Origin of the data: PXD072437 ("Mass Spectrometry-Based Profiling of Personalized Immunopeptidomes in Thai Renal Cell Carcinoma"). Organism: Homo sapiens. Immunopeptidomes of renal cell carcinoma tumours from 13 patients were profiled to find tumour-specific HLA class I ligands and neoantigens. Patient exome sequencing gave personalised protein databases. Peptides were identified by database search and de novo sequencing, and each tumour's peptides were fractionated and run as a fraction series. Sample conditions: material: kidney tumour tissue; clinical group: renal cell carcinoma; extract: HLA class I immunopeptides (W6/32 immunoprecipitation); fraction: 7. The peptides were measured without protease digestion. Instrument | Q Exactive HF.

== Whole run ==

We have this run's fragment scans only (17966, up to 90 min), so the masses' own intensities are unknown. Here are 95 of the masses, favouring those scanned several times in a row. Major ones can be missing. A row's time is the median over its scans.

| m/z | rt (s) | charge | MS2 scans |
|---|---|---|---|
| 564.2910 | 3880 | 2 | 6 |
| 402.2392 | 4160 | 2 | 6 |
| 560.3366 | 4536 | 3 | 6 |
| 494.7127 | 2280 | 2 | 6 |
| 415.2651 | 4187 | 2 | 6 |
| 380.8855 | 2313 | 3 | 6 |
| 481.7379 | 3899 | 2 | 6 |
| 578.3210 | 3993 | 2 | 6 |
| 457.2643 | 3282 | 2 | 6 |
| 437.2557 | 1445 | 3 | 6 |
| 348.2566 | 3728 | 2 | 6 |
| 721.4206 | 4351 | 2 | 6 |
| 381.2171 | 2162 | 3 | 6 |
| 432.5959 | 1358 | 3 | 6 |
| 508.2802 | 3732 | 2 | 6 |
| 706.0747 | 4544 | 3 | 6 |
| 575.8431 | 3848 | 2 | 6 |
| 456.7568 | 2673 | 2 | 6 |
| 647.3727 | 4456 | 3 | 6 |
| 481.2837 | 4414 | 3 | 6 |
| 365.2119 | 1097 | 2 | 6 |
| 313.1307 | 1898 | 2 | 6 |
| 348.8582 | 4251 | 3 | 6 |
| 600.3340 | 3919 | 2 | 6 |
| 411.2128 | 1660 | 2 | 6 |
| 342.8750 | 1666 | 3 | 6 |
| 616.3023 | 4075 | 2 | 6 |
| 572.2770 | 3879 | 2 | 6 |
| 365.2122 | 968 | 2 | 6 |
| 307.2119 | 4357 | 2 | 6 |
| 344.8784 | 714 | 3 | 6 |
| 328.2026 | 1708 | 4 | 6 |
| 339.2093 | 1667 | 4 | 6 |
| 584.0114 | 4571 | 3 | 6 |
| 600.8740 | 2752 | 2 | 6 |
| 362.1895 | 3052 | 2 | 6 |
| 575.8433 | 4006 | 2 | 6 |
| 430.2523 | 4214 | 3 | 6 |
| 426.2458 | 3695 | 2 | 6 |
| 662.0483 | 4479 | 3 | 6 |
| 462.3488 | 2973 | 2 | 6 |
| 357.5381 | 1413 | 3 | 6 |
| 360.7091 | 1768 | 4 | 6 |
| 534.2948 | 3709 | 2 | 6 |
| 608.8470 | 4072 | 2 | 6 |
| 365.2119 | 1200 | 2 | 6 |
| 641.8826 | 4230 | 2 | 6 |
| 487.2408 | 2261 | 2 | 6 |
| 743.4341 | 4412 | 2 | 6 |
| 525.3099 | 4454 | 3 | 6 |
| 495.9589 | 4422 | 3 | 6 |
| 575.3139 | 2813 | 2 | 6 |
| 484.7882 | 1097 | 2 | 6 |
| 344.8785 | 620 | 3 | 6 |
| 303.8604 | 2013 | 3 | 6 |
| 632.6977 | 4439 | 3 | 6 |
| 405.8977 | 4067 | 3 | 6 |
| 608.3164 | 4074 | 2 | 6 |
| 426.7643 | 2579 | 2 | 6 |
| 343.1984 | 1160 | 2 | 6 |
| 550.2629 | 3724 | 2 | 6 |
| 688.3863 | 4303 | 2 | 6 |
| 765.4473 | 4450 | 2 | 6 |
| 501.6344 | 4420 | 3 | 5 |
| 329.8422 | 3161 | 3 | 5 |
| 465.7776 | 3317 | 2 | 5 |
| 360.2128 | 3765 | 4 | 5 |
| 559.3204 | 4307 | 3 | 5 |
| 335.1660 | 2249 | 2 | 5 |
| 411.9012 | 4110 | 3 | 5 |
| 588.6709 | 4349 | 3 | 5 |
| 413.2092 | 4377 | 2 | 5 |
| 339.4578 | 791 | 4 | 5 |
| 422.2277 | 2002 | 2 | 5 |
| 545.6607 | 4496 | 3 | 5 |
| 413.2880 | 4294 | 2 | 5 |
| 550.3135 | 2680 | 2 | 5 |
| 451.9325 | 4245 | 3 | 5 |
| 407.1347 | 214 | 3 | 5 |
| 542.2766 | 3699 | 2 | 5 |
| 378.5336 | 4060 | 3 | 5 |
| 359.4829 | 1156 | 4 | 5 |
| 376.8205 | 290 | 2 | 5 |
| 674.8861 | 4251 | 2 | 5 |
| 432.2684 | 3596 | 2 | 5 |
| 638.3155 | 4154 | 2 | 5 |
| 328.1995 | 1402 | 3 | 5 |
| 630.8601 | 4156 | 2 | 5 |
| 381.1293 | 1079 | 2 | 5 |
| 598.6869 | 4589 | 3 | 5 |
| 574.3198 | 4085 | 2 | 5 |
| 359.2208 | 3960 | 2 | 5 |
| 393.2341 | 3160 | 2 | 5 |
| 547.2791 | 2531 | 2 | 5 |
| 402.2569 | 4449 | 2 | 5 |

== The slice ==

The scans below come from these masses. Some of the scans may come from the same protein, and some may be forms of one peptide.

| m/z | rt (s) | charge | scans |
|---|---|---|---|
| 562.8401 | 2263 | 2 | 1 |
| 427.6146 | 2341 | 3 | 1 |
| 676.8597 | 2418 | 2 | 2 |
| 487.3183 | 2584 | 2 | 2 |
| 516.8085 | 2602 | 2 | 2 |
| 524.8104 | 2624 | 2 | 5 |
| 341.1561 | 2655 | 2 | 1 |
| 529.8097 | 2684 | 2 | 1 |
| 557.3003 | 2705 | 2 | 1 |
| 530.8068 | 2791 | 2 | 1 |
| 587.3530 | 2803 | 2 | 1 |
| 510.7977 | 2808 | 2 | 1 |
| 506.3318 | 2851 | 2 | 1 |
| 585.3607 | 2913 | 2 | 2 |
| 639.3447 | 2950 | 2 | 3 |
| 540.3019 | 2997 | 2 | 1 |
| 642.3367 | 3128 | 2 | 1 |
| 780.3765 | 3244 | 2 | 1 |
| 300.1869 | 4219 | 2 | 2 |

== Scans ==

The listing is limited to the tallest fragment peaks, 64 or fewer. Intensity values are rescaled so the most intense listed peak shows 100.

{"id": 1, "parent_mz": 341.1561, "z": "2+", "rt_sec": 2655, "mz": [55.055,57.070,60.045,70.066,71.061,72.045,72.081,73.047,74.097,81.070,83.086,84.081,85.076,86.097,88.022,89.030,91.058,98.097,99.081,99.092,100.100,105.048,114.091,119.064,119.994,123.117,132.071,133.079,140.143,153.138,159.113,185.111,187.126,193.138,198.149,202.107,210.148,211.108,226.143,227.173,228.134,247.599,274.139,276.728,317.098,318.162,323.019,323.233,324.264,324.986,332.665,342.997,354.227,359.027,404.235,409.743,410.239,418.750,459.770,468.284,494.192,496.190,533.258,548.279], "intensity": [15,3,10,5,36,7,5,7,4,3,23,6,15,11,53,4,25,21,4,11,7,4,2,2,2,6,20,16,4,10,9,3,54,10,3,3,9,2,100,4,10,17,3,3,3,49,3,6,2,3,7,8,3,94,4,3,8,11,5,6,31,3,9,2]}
Ions assigned: -
Proposed peptide: none found

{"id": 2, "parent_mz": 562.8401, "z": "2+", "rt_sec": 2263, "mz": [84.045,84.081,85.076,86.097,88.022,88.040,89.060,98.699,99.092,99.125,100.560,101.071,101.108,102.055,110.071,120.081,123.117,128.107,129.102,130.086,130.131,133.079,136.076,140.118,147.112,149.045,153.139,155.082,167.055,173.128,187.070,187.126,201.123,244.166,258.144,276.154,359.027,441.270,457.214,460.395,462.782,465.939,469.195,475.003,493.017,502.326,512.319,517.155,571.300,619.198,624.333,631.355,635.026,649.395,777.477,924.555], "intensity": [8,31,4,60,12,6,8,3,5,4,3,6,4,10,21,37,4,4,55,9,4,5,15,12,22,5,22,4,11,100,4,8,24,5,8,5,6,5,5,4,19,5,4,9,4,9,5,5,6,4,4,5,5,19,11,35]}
Ions assigned:
84.045	imm E-H2O
84.081	imm K-NH3
86.097	imm L/I
101.108	imm K
102.055	imm E
120.081	imm F
129.102	y1-H2O
130.086	y1-NH3
147.112	y1
173.128	a2
201.123	b2
258.144	y2-H2O
276.154	y2
462.782	y7^2
502.326	y4
512.319	y8^2
649.395	y5
777.477	y6
924.555	y7
Proposed peptide: TVFKFLLEK
Conf.: secure
From: TPR and ankyrin repeat-containing protein 1 (TRANK1, O15050)

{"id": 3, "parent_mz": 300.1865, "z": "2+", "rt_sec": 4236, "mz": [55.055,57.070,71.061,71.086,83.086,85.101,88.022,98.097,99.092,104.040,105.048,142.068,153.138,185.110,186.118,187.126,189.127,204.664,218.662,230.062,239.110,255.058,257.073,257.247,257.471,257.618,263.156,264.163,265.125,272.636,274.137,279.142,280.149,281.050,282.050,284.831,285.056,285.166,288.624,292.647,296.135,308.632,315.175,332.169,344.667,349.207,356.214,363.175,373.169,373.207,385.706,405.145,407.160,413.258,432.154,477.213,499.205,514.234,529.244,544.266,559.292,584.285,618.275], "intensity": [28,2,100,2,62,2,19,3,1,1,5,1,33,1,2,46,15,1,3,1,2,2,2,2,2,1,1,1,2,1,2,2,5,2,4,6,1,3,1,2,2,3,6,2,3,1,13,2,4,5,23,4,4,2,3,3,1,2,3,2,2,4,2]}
Ions assigned: -
Proposed peptide: unknown

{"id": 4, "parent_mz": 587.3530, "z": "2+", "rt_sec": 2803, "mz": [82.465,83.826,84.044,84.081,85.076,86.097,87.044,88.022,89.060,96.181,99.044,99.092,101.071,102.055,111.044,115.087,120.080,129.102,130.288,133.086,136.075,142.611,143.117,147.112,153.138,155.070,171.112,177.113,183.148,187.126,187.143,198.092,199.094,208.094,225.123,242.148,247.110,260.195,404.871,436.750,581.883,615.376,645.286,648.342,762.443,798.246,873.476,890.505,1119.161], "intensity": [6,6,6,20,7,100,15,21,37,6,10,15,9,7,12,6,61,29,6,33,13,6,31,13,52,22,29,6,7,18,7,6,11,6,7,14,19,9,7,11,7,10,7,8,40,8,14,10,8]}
Ions assigned:
84.044	imm Q-NH3
84.081	imm K-NH3
86.097	imm L/I
101.071	imm Q
120.080	imm F
129.102	y1-H2O
143.117	a2
147.112	y1
171.112	b2
260.195	y2
615.376	y6
762.443	y7
873.476	y8-NH3
890.505	y8
Proposed peptide: AVLQFGNIALK
Conf.: secure
From: Myosin-14 (MYH14, Q7Z406)

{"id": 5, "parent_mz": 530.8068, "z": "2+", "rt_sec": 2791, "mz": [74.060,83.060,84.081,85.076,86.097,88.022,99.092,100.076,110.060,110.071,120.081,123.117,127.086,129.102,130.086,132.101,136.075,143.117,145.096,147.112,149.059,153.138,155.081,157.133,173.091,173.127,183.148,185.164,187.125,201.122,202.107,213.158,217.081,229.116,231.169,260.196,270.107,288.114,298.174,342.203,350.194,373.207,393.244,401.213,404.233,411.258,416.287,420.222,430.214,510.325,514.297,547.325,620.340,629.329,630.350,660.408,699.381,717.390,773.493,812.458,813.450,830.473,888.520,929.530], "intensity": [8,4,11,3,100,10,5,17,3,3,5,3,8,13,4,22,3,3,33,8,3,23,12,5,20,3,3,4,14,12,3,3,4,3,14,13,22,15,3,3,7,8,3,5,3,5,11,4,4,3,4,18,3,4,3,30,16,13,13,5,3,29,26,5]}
Ions assigned:
74.060	imm T
84.081	imm K-NH3
86.097	imm L/I
129.102	y1-H2O
130.086	y1-NH3
145.096	a2
147.112	y1
155.081	b2-H2O
173.091	b2
185.164	int VL-CO
201.122	int DI-CO
213.158	int VL
217.081	int TD
229.116	int DI
260.196	y2
270.107	b3-H2O
288.114	b3
342.203	int DIL
416.287	y4
547.325	y5
660.408	y6
773.493	y7
888.520	y8
Proposed peptide: ATDILMGVLK
Conf.: secure
From: ATP-dependent RNA helicase DHX15 (DHX15, O43143)

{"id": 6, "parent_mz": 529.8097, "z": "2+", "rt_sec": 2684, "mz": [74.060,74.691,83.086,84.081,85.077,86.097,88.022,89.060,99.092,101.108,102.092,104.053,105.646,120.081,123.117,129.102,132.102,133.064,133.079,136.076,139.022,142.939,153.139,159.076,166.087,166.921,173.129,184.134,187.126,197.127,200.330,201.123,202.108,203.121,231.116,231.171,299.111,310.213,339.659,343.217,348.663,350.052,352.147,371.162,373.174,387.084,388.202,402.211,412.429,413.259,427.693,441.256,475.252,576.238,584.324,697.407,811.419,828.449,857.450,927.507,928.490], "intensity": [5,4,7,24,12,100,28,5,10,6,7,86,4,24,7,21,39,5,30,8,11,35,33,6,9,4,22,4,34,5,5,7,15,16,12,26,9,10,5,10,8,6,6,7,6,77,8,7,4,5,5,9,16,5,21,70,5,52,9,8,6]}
Ions assigned:
84.081	imm K-NH3
86.097	imm L/I
101.108	a1
104.053	imm M
132.102	y1
197.127	int PV
203.121	int MV-CO
231.116	int MV
231.171	y2
310.213	int PVI
388.202	b3
441.256	int MPVI
584.324	b5
697.407	b6
811.419	b7-NH3
828.449	b7
Proposed peptide: KQMPVIMVI
Conf.: secure
From: Glutamine--fructose-6-phosphate aminotransferase [isomerizing] 2 (GFPT2, O94808)

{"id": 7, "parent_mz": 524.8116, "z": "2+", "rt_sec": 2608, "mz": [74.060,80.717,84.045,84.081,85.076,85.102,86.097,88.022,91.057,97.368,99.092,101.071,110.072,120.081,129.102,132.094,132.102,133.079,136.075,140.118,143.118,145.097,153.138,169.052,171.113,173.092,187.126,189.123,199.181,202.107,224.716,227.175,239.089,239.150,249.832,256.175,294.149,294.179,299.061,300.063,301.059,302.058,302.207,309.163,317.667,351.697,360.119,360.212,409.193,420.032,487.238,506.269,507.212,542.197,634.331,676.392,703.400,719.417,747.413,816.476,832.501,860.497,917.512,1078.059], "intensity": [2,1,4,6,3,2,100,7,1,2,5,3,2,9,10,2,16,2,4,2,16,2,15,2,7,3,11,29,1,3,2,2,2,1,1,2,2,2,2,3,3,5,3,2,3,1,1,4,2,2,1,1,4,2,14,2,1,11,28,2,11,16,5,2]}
Ions assigned:
84.045	imm Q-NH3
86.097	imm L/I
101.071	imm Q
132.102	y1
136.075	imm Y
171.113	y2-H2O
189.123	y2
199.181	int LL-CO
227.175	int LL
239.150	b2-NH3
256.175	b2
302.207	y3
317.667	b5^2
506.269	b4
634.331	b5
719.417	a6
747.413	b6
832.501	a7
860.497	b7
917.512	b8
Proposed peptide: VRYSQLLGL
Conf.: secure
From: Sorting nexin-17 (SNX17, Q15036)

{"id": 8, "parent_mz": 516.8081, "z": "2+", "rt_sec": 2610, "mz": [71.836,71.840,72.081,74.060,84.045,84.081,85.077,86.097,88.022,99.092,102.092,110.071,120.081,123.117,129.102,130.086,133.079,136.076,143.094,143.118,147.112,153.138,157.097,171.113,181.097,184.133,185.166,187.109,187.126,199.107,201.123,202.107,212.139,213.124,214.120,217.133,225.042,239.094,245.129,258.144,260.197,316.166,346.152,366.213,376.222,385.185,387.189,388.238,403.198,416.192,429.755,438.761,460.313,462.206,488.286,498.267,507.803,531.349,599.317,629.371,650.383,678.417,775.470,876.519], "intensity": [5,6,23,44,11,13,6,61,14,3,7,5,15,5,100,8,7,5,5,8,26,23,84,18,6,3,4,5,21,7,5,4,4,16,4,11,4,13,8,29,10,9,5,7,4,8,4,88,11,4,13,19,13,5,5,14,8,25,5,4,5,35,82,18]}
Ions assigned:
72.081	imm V
74.060	imm T
84.081	imm K-NH3
86.097	imm L/I
120.081	imm F
129.102	a2
130.086	y1-NH3
147.112	y1
157.097	b2
171.113	int TP-CO
181.097	int TP-H2O
199.107	int TP
201.123	int VT
217.133	int PF-CO
245.129	int PF
258.144	b3
260.197	y2
316.166	int PFA
388.238	y7^2
403.198	int PFAS
429.755	y8-H2O^2
438.761	y8^2
460.313	y4
507.803	p-H2O^2
531.349	y5
678.417	y6
775.470	y7
876.519	y8
Proposed peptide: GVTPFASILK
Conf.: secure
From: NADPH oxidase 2 (CYBB, P04839) (or a close relative)

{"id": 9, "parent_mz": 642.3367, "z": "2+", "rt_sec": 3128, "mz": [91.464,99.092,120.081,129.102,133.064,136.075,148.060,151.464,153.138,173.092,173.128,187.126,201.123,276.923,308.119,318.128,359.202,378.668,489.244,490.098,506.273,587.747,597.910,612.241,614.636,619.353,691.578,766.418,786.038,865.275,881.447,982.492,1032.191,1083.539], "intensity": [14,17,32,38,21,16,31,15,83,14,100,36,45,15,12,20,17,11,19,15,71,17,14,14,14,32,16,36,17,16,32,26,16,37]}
Ions assigned:
120.081	imm F
173.128	a2
201.123	b2
318.128	int TTD
489.244	y4-NH3
506.273	y4
619.353	y5
766.418	y6
881.447	y7
982.492	y8
1083.539	y9
Proposed peptide: SITTDFIPSFR
Conf.: secure
From: Complement C3 (C3, P01024)

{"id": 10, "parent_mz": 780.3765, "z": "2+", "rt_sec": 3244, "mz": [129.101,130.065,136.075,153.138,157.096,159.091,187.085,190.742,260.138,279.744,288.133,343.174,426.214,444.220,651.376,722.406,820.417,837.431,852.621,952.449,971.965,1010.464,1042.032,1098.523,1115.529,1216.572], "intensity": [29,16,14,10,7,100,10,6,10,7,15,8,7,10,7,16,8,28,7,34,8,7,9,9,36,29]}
Ions assigned: -
Proposed peptide: no confident match

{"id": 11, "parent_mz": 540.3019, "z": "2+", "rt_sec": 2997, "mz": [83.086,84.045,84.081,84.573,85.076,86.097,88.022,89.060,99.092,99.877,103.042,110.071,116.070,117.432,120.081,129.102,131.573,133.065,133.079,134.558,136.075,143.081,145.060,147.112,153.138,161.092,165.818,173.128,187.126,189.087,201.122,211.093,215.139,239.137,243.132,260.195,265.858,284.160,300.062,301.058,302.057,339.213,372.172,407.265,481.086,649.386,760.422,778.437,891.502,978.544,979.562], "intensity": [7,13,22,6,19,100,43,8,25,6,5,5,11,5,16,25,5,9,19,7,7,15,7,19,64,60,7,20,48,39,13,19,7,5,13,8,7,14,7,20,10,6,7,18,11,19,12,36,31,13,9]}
Ions assigned:
84.045	imm E-H2O
84.081	imm K-NH3
86.097	imm L/I
120.081	imm F
129.102	y1-H2O
147.112	y1
161.092	a2
173.128	int SL-CO
189.087	b2
201.122	int SL
215.139	int LE-CO
243.132	int LE
260.195	y2
284.160	b3-H2O
372.172	int LEE
407.265	y3
649.386	y5
760.422	y6-H2O
778.437	y6
891.502	y7
978.544	y8
Proposed peptide: TSLEEIFLK
Conf.: secure
From: Phospholipid-transporting ATPase ABCA7 (ABCA7, Q8IZY2)

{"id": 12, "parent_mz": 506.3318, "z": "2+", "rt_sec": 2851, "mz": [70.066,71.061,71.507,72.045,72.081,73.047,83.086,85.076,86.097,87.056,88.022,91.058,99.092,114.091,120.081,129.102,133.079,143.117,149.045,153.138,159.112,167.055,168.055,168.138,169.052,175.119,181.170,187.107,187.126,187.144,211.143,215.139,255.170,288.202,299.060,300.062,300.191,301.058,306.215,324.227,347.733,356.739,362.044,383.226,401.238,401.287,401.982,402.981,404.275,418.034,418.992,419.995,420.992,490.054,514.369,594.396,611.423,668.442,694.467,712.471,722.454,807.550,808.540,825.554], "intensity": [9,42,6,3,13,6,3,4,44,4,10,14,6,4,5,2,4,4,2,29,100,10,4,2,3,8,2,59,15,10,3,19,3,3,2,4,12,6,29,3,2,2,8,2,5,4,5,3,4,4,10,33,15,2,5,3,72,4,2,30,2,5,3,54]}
Ions assigned:
70.066	imm P
72.081	imm V
86.097	imm L/I
159.112	a2
175.119	y1
187.107	b2
187.144	int LT-CO
211.143	int PL
215.139	int LT
288.202	y2
300.191	b3
306.215	y5^2
324.227	int PLL
347.733	y6-H2O^2
356.739	y6^2
383.226	b4-H2O
401.238	b4
401.287	y3
404.275	y7-H2O^2
514.369	y4
594.396	y5-NH3
611.423	y5
712.471	y6
807.550	y7-H2O
825.554	y7
Proposed peptide: SVLTPLLLR
Conf.: secure
From: Cytochrome c oxidase subunit 8A, mitochondrial (COX8A, P10176)

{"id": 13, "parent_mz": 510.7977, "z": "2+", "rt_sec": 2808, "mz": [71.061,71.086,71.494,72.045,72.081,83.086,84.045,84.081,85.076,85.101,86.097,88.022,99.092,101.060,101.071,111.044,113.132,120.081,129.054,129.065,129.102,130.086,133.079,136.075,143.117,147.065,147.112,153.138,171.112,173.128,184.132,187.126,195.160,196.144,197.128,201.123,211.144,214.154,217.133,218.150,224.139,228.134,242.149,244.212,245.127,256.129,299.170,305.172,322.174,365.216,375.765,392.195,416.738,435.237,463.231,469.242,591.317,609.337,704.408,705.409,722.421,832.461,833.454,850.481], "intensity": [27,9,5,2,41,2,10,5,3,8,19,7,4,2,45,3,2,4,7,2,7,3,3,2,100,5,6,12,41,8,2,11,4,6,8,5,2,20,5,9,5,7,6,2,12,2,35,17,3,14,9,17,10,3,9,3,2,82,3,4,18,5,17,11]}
Ions assigned:
72.081	imm V
84.045	imm Q-NH3
84.081	imm K-NH3
86.097	imm L/I
101.071	imm Q
120.081	imm F
129.102	y1-H2O
130.086	y1-NH3
143.117	a2
147.112	y1
171.112	b2
201.123	y2-NH3
211.144	int IP
214.154	int QI-CO
217.133	int PF-CO
218.150	y2
228.134	int VQ
242.149	int QI
245.127	int PF
299.170	b3
305.172	y5^2
365.216	y3
392.195	int PFF
463.231	int PFFA
609.337	y5
722.421	y6
833.454	y7-NH3
850.481	y7
Proposed peptide: AVQIPFFAK
Conf.: secure
From: Dihydropyrimidine dehydrogenase [NADP(+)] (DPYD, Q12882)

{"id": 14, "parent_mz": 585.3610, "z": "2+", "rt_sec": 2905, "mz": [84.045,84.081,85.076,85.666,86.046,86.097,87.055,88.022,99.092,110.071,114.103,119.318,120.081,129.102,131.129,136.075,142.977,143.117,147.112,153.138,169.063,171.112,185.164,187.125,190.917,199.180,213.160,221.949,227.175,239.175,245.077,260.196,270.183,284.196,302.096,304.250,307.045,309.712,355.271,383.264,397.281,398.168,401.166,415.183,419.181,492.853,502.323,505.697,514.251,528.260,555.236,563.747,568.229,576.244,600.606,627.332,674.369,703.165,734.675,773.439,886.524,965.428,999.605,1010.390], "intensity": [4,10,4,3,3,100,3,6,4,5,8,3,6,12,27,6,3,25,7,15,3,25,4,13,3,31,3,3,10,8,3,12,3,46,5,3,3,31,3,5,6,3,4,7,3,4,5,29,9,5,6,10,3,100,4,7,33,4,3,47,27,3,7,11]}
Ions assigned:
84.045	imm E-H2O
84.081	imm K-NH3
86.097	imm L/I
129.102	y1-H2O
143.117	a2
147.112	y1
171.112	b2
185.164	int IV-CO
199.180	int II-CO
213.160	int IV
227.175	int II
245.077	int DE
260.196	y2
270.183	int IVG
284.196	b3
302.096	int GDE
355.271	y3-H2O
383.264	int IIVG
397.281	b4
401.166	int VGDE
415.183	int GDEI
502.323	y4
674.369	y6
773.439	y7
886.524	y8
999.605	y9
Proposed peptide: GIIIVGDEILK
Conf.: secure
From: FAD synthase (FLAD1, Q8NFF5)

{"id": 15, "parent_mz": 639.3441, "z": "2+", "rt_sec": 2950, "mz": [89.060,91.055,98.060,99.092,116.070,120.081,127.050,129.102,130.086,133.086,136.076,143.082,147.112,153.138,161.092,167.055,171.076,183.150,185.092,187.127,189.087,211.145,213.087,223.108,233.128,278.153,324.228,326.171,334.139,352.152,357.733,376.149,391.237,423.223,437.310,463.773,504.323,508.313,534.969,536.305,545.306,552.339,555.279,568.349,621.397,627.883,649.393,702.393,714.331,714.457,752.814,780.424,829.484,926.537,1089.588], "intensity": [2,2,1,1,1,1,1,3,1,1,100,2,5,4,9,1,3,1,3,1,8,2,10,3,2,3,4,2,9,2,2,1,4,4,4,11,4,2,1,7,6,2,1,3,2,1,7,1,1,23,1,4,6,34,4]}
Ions assigned:
129.102	y1-H2O
130.086	y1-NH3
136.076	imm Y
147.112	y1
161.092	a2
171.076	b2-H2O
183.150	int PI-CO
185.092	int PD-CO
189.087	b2
211.145	int PI
213.087	int PD
278.153	y2
324.228	int PIL
326.171	int DPI
334.139	b3-H2O
352.152	b3
357.733	y6^2
376.149	int YPD
391.237	y3
423.223	int PDPI
437.310	int PILL
463.773	y8^2
504.323	y4
536.305	int PDPIL
545.306	y9^2
568.349	int PILLM
649.393	int PDPILL
714.457	y6
829.484	y7
926.537	y8
Proposed peptide: TSYPDPILLMK
Conf.: secure
From: Tumor necrosis factor ligand superfamily member 10 (TNFSF10, P50591)

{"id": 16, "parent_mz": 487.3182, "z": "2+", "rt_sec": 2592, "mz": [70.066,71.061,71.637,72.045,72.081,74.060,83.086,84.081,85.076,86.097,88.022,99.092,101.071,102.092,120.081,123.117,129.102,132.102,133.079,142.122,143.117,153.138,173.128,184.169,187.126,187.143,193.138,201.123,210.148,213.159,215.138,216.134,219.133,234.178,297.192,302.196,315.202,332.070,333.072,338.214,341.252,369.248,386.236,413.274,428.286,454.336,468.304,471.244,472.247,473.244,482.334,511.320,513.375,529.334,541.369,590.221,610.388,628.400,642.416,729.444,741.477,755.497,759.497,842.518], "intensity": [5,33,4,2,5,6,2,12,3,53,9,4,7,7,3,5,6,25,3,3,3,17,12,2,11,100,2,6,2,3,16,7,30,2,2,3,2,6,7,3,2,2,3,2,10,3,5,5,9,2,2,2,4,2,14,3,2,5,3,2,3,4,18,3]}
Ions assigned:
72.081	imm V
74.060	a1
84.081	imm K-NH3
86.097	imm L/I
132.102	y1
187.143	a2
201.123	y2-H2O
213.159	int VL
215.138	b2
216.134	int SK
219.133	y2
297.192	int SKV-H2O
315.202	int SKV
341.252	int KVL
369.248	b7-H2O^2
413.274	int VLLS
428.286	y8-NH3^2
454.336	int KVLL
511.320	b5-H2O
529.334	b5
642.416	b6
741.477	y7-H2O
755.497	b7
759.497	y7
Proposed peptide: TISKVLLSI
Conf.: secure
From: Ubiquitin-conjugating enzyme E2 D2 (UBE2D2, P62837) (or a close relative)

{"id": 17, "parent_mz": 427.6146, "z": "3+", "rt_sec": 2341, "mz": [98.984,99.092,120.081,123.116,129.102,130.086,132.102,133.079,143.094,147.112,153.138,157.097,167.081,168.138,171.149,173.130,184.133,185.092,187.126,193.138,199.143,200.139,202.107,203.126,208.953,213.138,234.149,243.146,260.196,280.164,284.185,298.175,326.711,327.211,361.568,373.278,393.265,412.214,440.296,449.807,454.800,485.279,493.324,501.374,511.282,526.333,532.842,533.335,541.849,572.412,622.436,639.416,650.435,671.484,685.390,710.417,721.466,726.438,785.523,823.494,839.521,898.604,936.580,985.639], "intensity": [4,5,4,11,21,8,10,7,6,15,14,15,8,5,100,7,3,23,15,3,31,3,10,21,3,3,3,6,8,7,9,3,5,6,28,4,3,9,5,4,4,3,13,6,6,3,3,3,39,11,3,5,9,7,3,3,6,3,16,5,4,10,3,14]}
Ions assigned:
129.102	y1-H2O
130.086	y1-NH3
147.112	y1
157.097	int PS-CO
167.081	int PS-H2O
171.149	a2
185.092	int PS
199.143	b2
200.139	int AK
260.196	y2
280.164	int PSL-H2O
298.175	int PSL
361.568	y10^3
373.278	y3
393.265	y7^2
449.807	y8^2
493.324	y9^2
501.374	y4
532.842	y10-H2O^2
533.335	y10-NH3^2
541.849	y10^2
572.412	y5
671.484	y6
785.523	y7
898.604	y8
985.639	y9
Proposed peptide: VVPSLNVAKLLK
Conf.: secure
From: Exocyst complex component 3 (EXOC3, O60645)

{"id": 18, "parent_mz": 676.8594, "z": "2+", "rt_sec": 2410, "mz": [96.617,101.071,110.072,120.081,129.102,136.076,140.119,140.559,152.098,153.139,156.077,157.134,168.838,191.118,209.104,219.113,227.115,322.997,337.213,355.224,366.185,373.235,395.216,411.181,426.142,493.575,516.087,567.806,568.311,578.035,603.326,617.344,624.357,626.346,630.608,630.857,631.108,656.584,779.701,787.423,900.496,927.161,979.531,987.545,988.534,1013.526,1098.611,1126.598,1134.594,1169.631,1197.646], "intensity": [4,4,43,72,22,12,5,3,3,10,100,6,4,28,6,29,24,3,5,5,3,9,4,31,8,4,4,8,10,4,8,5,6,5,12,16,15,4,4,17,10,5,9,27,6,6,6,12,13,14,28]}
Ions assigned:
101.071	imm Q
110.072	imm H
120.081	imm F
136.076	imm Y
156.077	y1
191.118	a2
209.104	y2-H2O
219.113	b2
227.115	y2
366.185	b3
567.806	y9^2
568.311	y9^2 isotope
603.326	y10^2
624.357	y5
787.423	y6
900.496	y7
987.545	y8
1013.526	b8
1098.611	a9
1126.598	b9
1134.594	y9
1197.646	b10
Proposed peptide: FAFSLYRQLAH
Conf.: secure
From: Alpha-1-antitrypsin (SERPINA1, P01009)

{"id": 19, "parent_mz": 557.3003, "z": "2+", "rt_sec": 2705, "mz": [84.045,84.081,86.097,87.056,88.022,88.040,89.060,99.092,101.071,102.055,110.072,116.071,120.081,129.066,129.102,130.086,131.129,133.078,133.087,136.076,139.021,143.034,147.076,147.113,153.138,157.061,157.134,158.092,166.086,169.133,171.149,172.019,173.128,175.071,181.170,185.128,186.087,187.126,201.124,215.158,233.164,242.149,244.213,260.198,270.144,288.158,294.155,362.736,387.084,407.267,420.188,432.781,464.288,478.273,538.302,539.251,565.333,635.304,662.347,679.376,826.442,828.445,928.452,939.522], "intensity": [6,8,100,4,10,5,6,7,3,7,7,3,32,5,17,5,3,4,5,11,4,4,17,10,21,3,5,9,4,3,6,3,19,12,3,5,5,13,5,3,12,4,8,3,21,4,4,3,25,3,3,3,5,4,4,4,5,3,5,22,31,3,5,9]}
Ions assigned:
84.081	imm K-NH3
86.097	imm L/I
87.056	imm N
120.081	imm F
129.102	y1-H2O
130.086	y1-NH3
147.076	a2
147.113	y1
157.061	b2-H2O
173.128	int SL-CO
175.071	b2
201.124	int SL
260.198	y2
270.144	b3-H2O
288.158	b3
407.267	y3
420.188	int FNTG
464.288	y4
565.333	y5
662.347	y6-NH3
679.376	y6
826.442	y7
939.522	y8
Proposed peptide: SSLFNTGFLK
Conf.: secure
From: tRNA (guanine(27)-N(2))-dimethyltransferase (TRMT1L, Q7Z2T5)

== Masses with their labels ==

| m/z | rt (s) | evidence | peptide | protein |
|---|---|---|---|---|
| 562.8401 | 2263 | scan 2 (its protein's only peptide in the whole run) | TVFKFLLEK | TRANK1 (rests on one peptide) |
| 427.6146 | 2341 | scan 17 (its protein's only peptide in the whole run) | VVPSLNVAKLLK | EXOC3 (rests on one peptide) |
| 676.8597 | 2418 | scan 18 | FAFSLYRQLAH | SERPINA1 |
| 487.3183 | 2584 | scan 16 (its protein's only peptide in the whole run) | TISKVLLSI | UBE2D2 (or a close relative) (rests on one peptide) |
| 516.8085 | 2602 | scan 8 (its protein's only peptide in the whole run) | GVTPFASILK | CYBB (or a close relative) (rests on one peptide) |
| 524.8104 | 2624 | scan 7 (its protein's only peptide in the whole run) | VRYSQLLGL | SNX17 (rests on one peptide) |
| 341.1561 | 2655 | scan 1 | unknown | - |
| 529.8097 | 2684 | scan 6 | KQMPVIMVI | GFPT2 |
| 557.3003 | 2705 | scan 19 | SSLFNTGFLK | TRMT1L |
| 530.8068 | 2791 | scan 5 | ATDILMGVLK | DHX15 |
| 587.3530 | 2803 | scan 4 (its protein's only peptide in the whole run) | AVLQFGNIALK | MYH14 (rests on one peptide) |
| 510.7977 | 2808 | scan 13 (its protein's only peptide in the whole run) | AVQIPFFAK | DPYD (rests on one peptide) |
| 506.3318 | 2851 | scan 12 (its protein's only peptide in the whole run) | SVLTPLLLR | COX8A (rests on one peptide) |
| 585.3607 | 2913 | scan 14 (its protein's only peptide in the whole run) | GIIIVGDEILK | FLAD1 (rests on one peptide) |
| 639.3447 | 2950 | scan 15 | TSYPDPILLMK | TNFSF10 |
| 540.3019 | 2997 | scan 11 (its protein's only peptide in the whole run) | TSLEEIFLK | ABCA7 (rests on one peptide) |
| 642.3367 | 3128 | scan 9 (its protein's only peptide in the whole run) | SITTDFIPSFR | C3 (rests on one peptide) |
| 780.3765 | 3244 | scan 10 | unknown | - |
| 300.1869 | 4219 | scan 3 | unknown | - |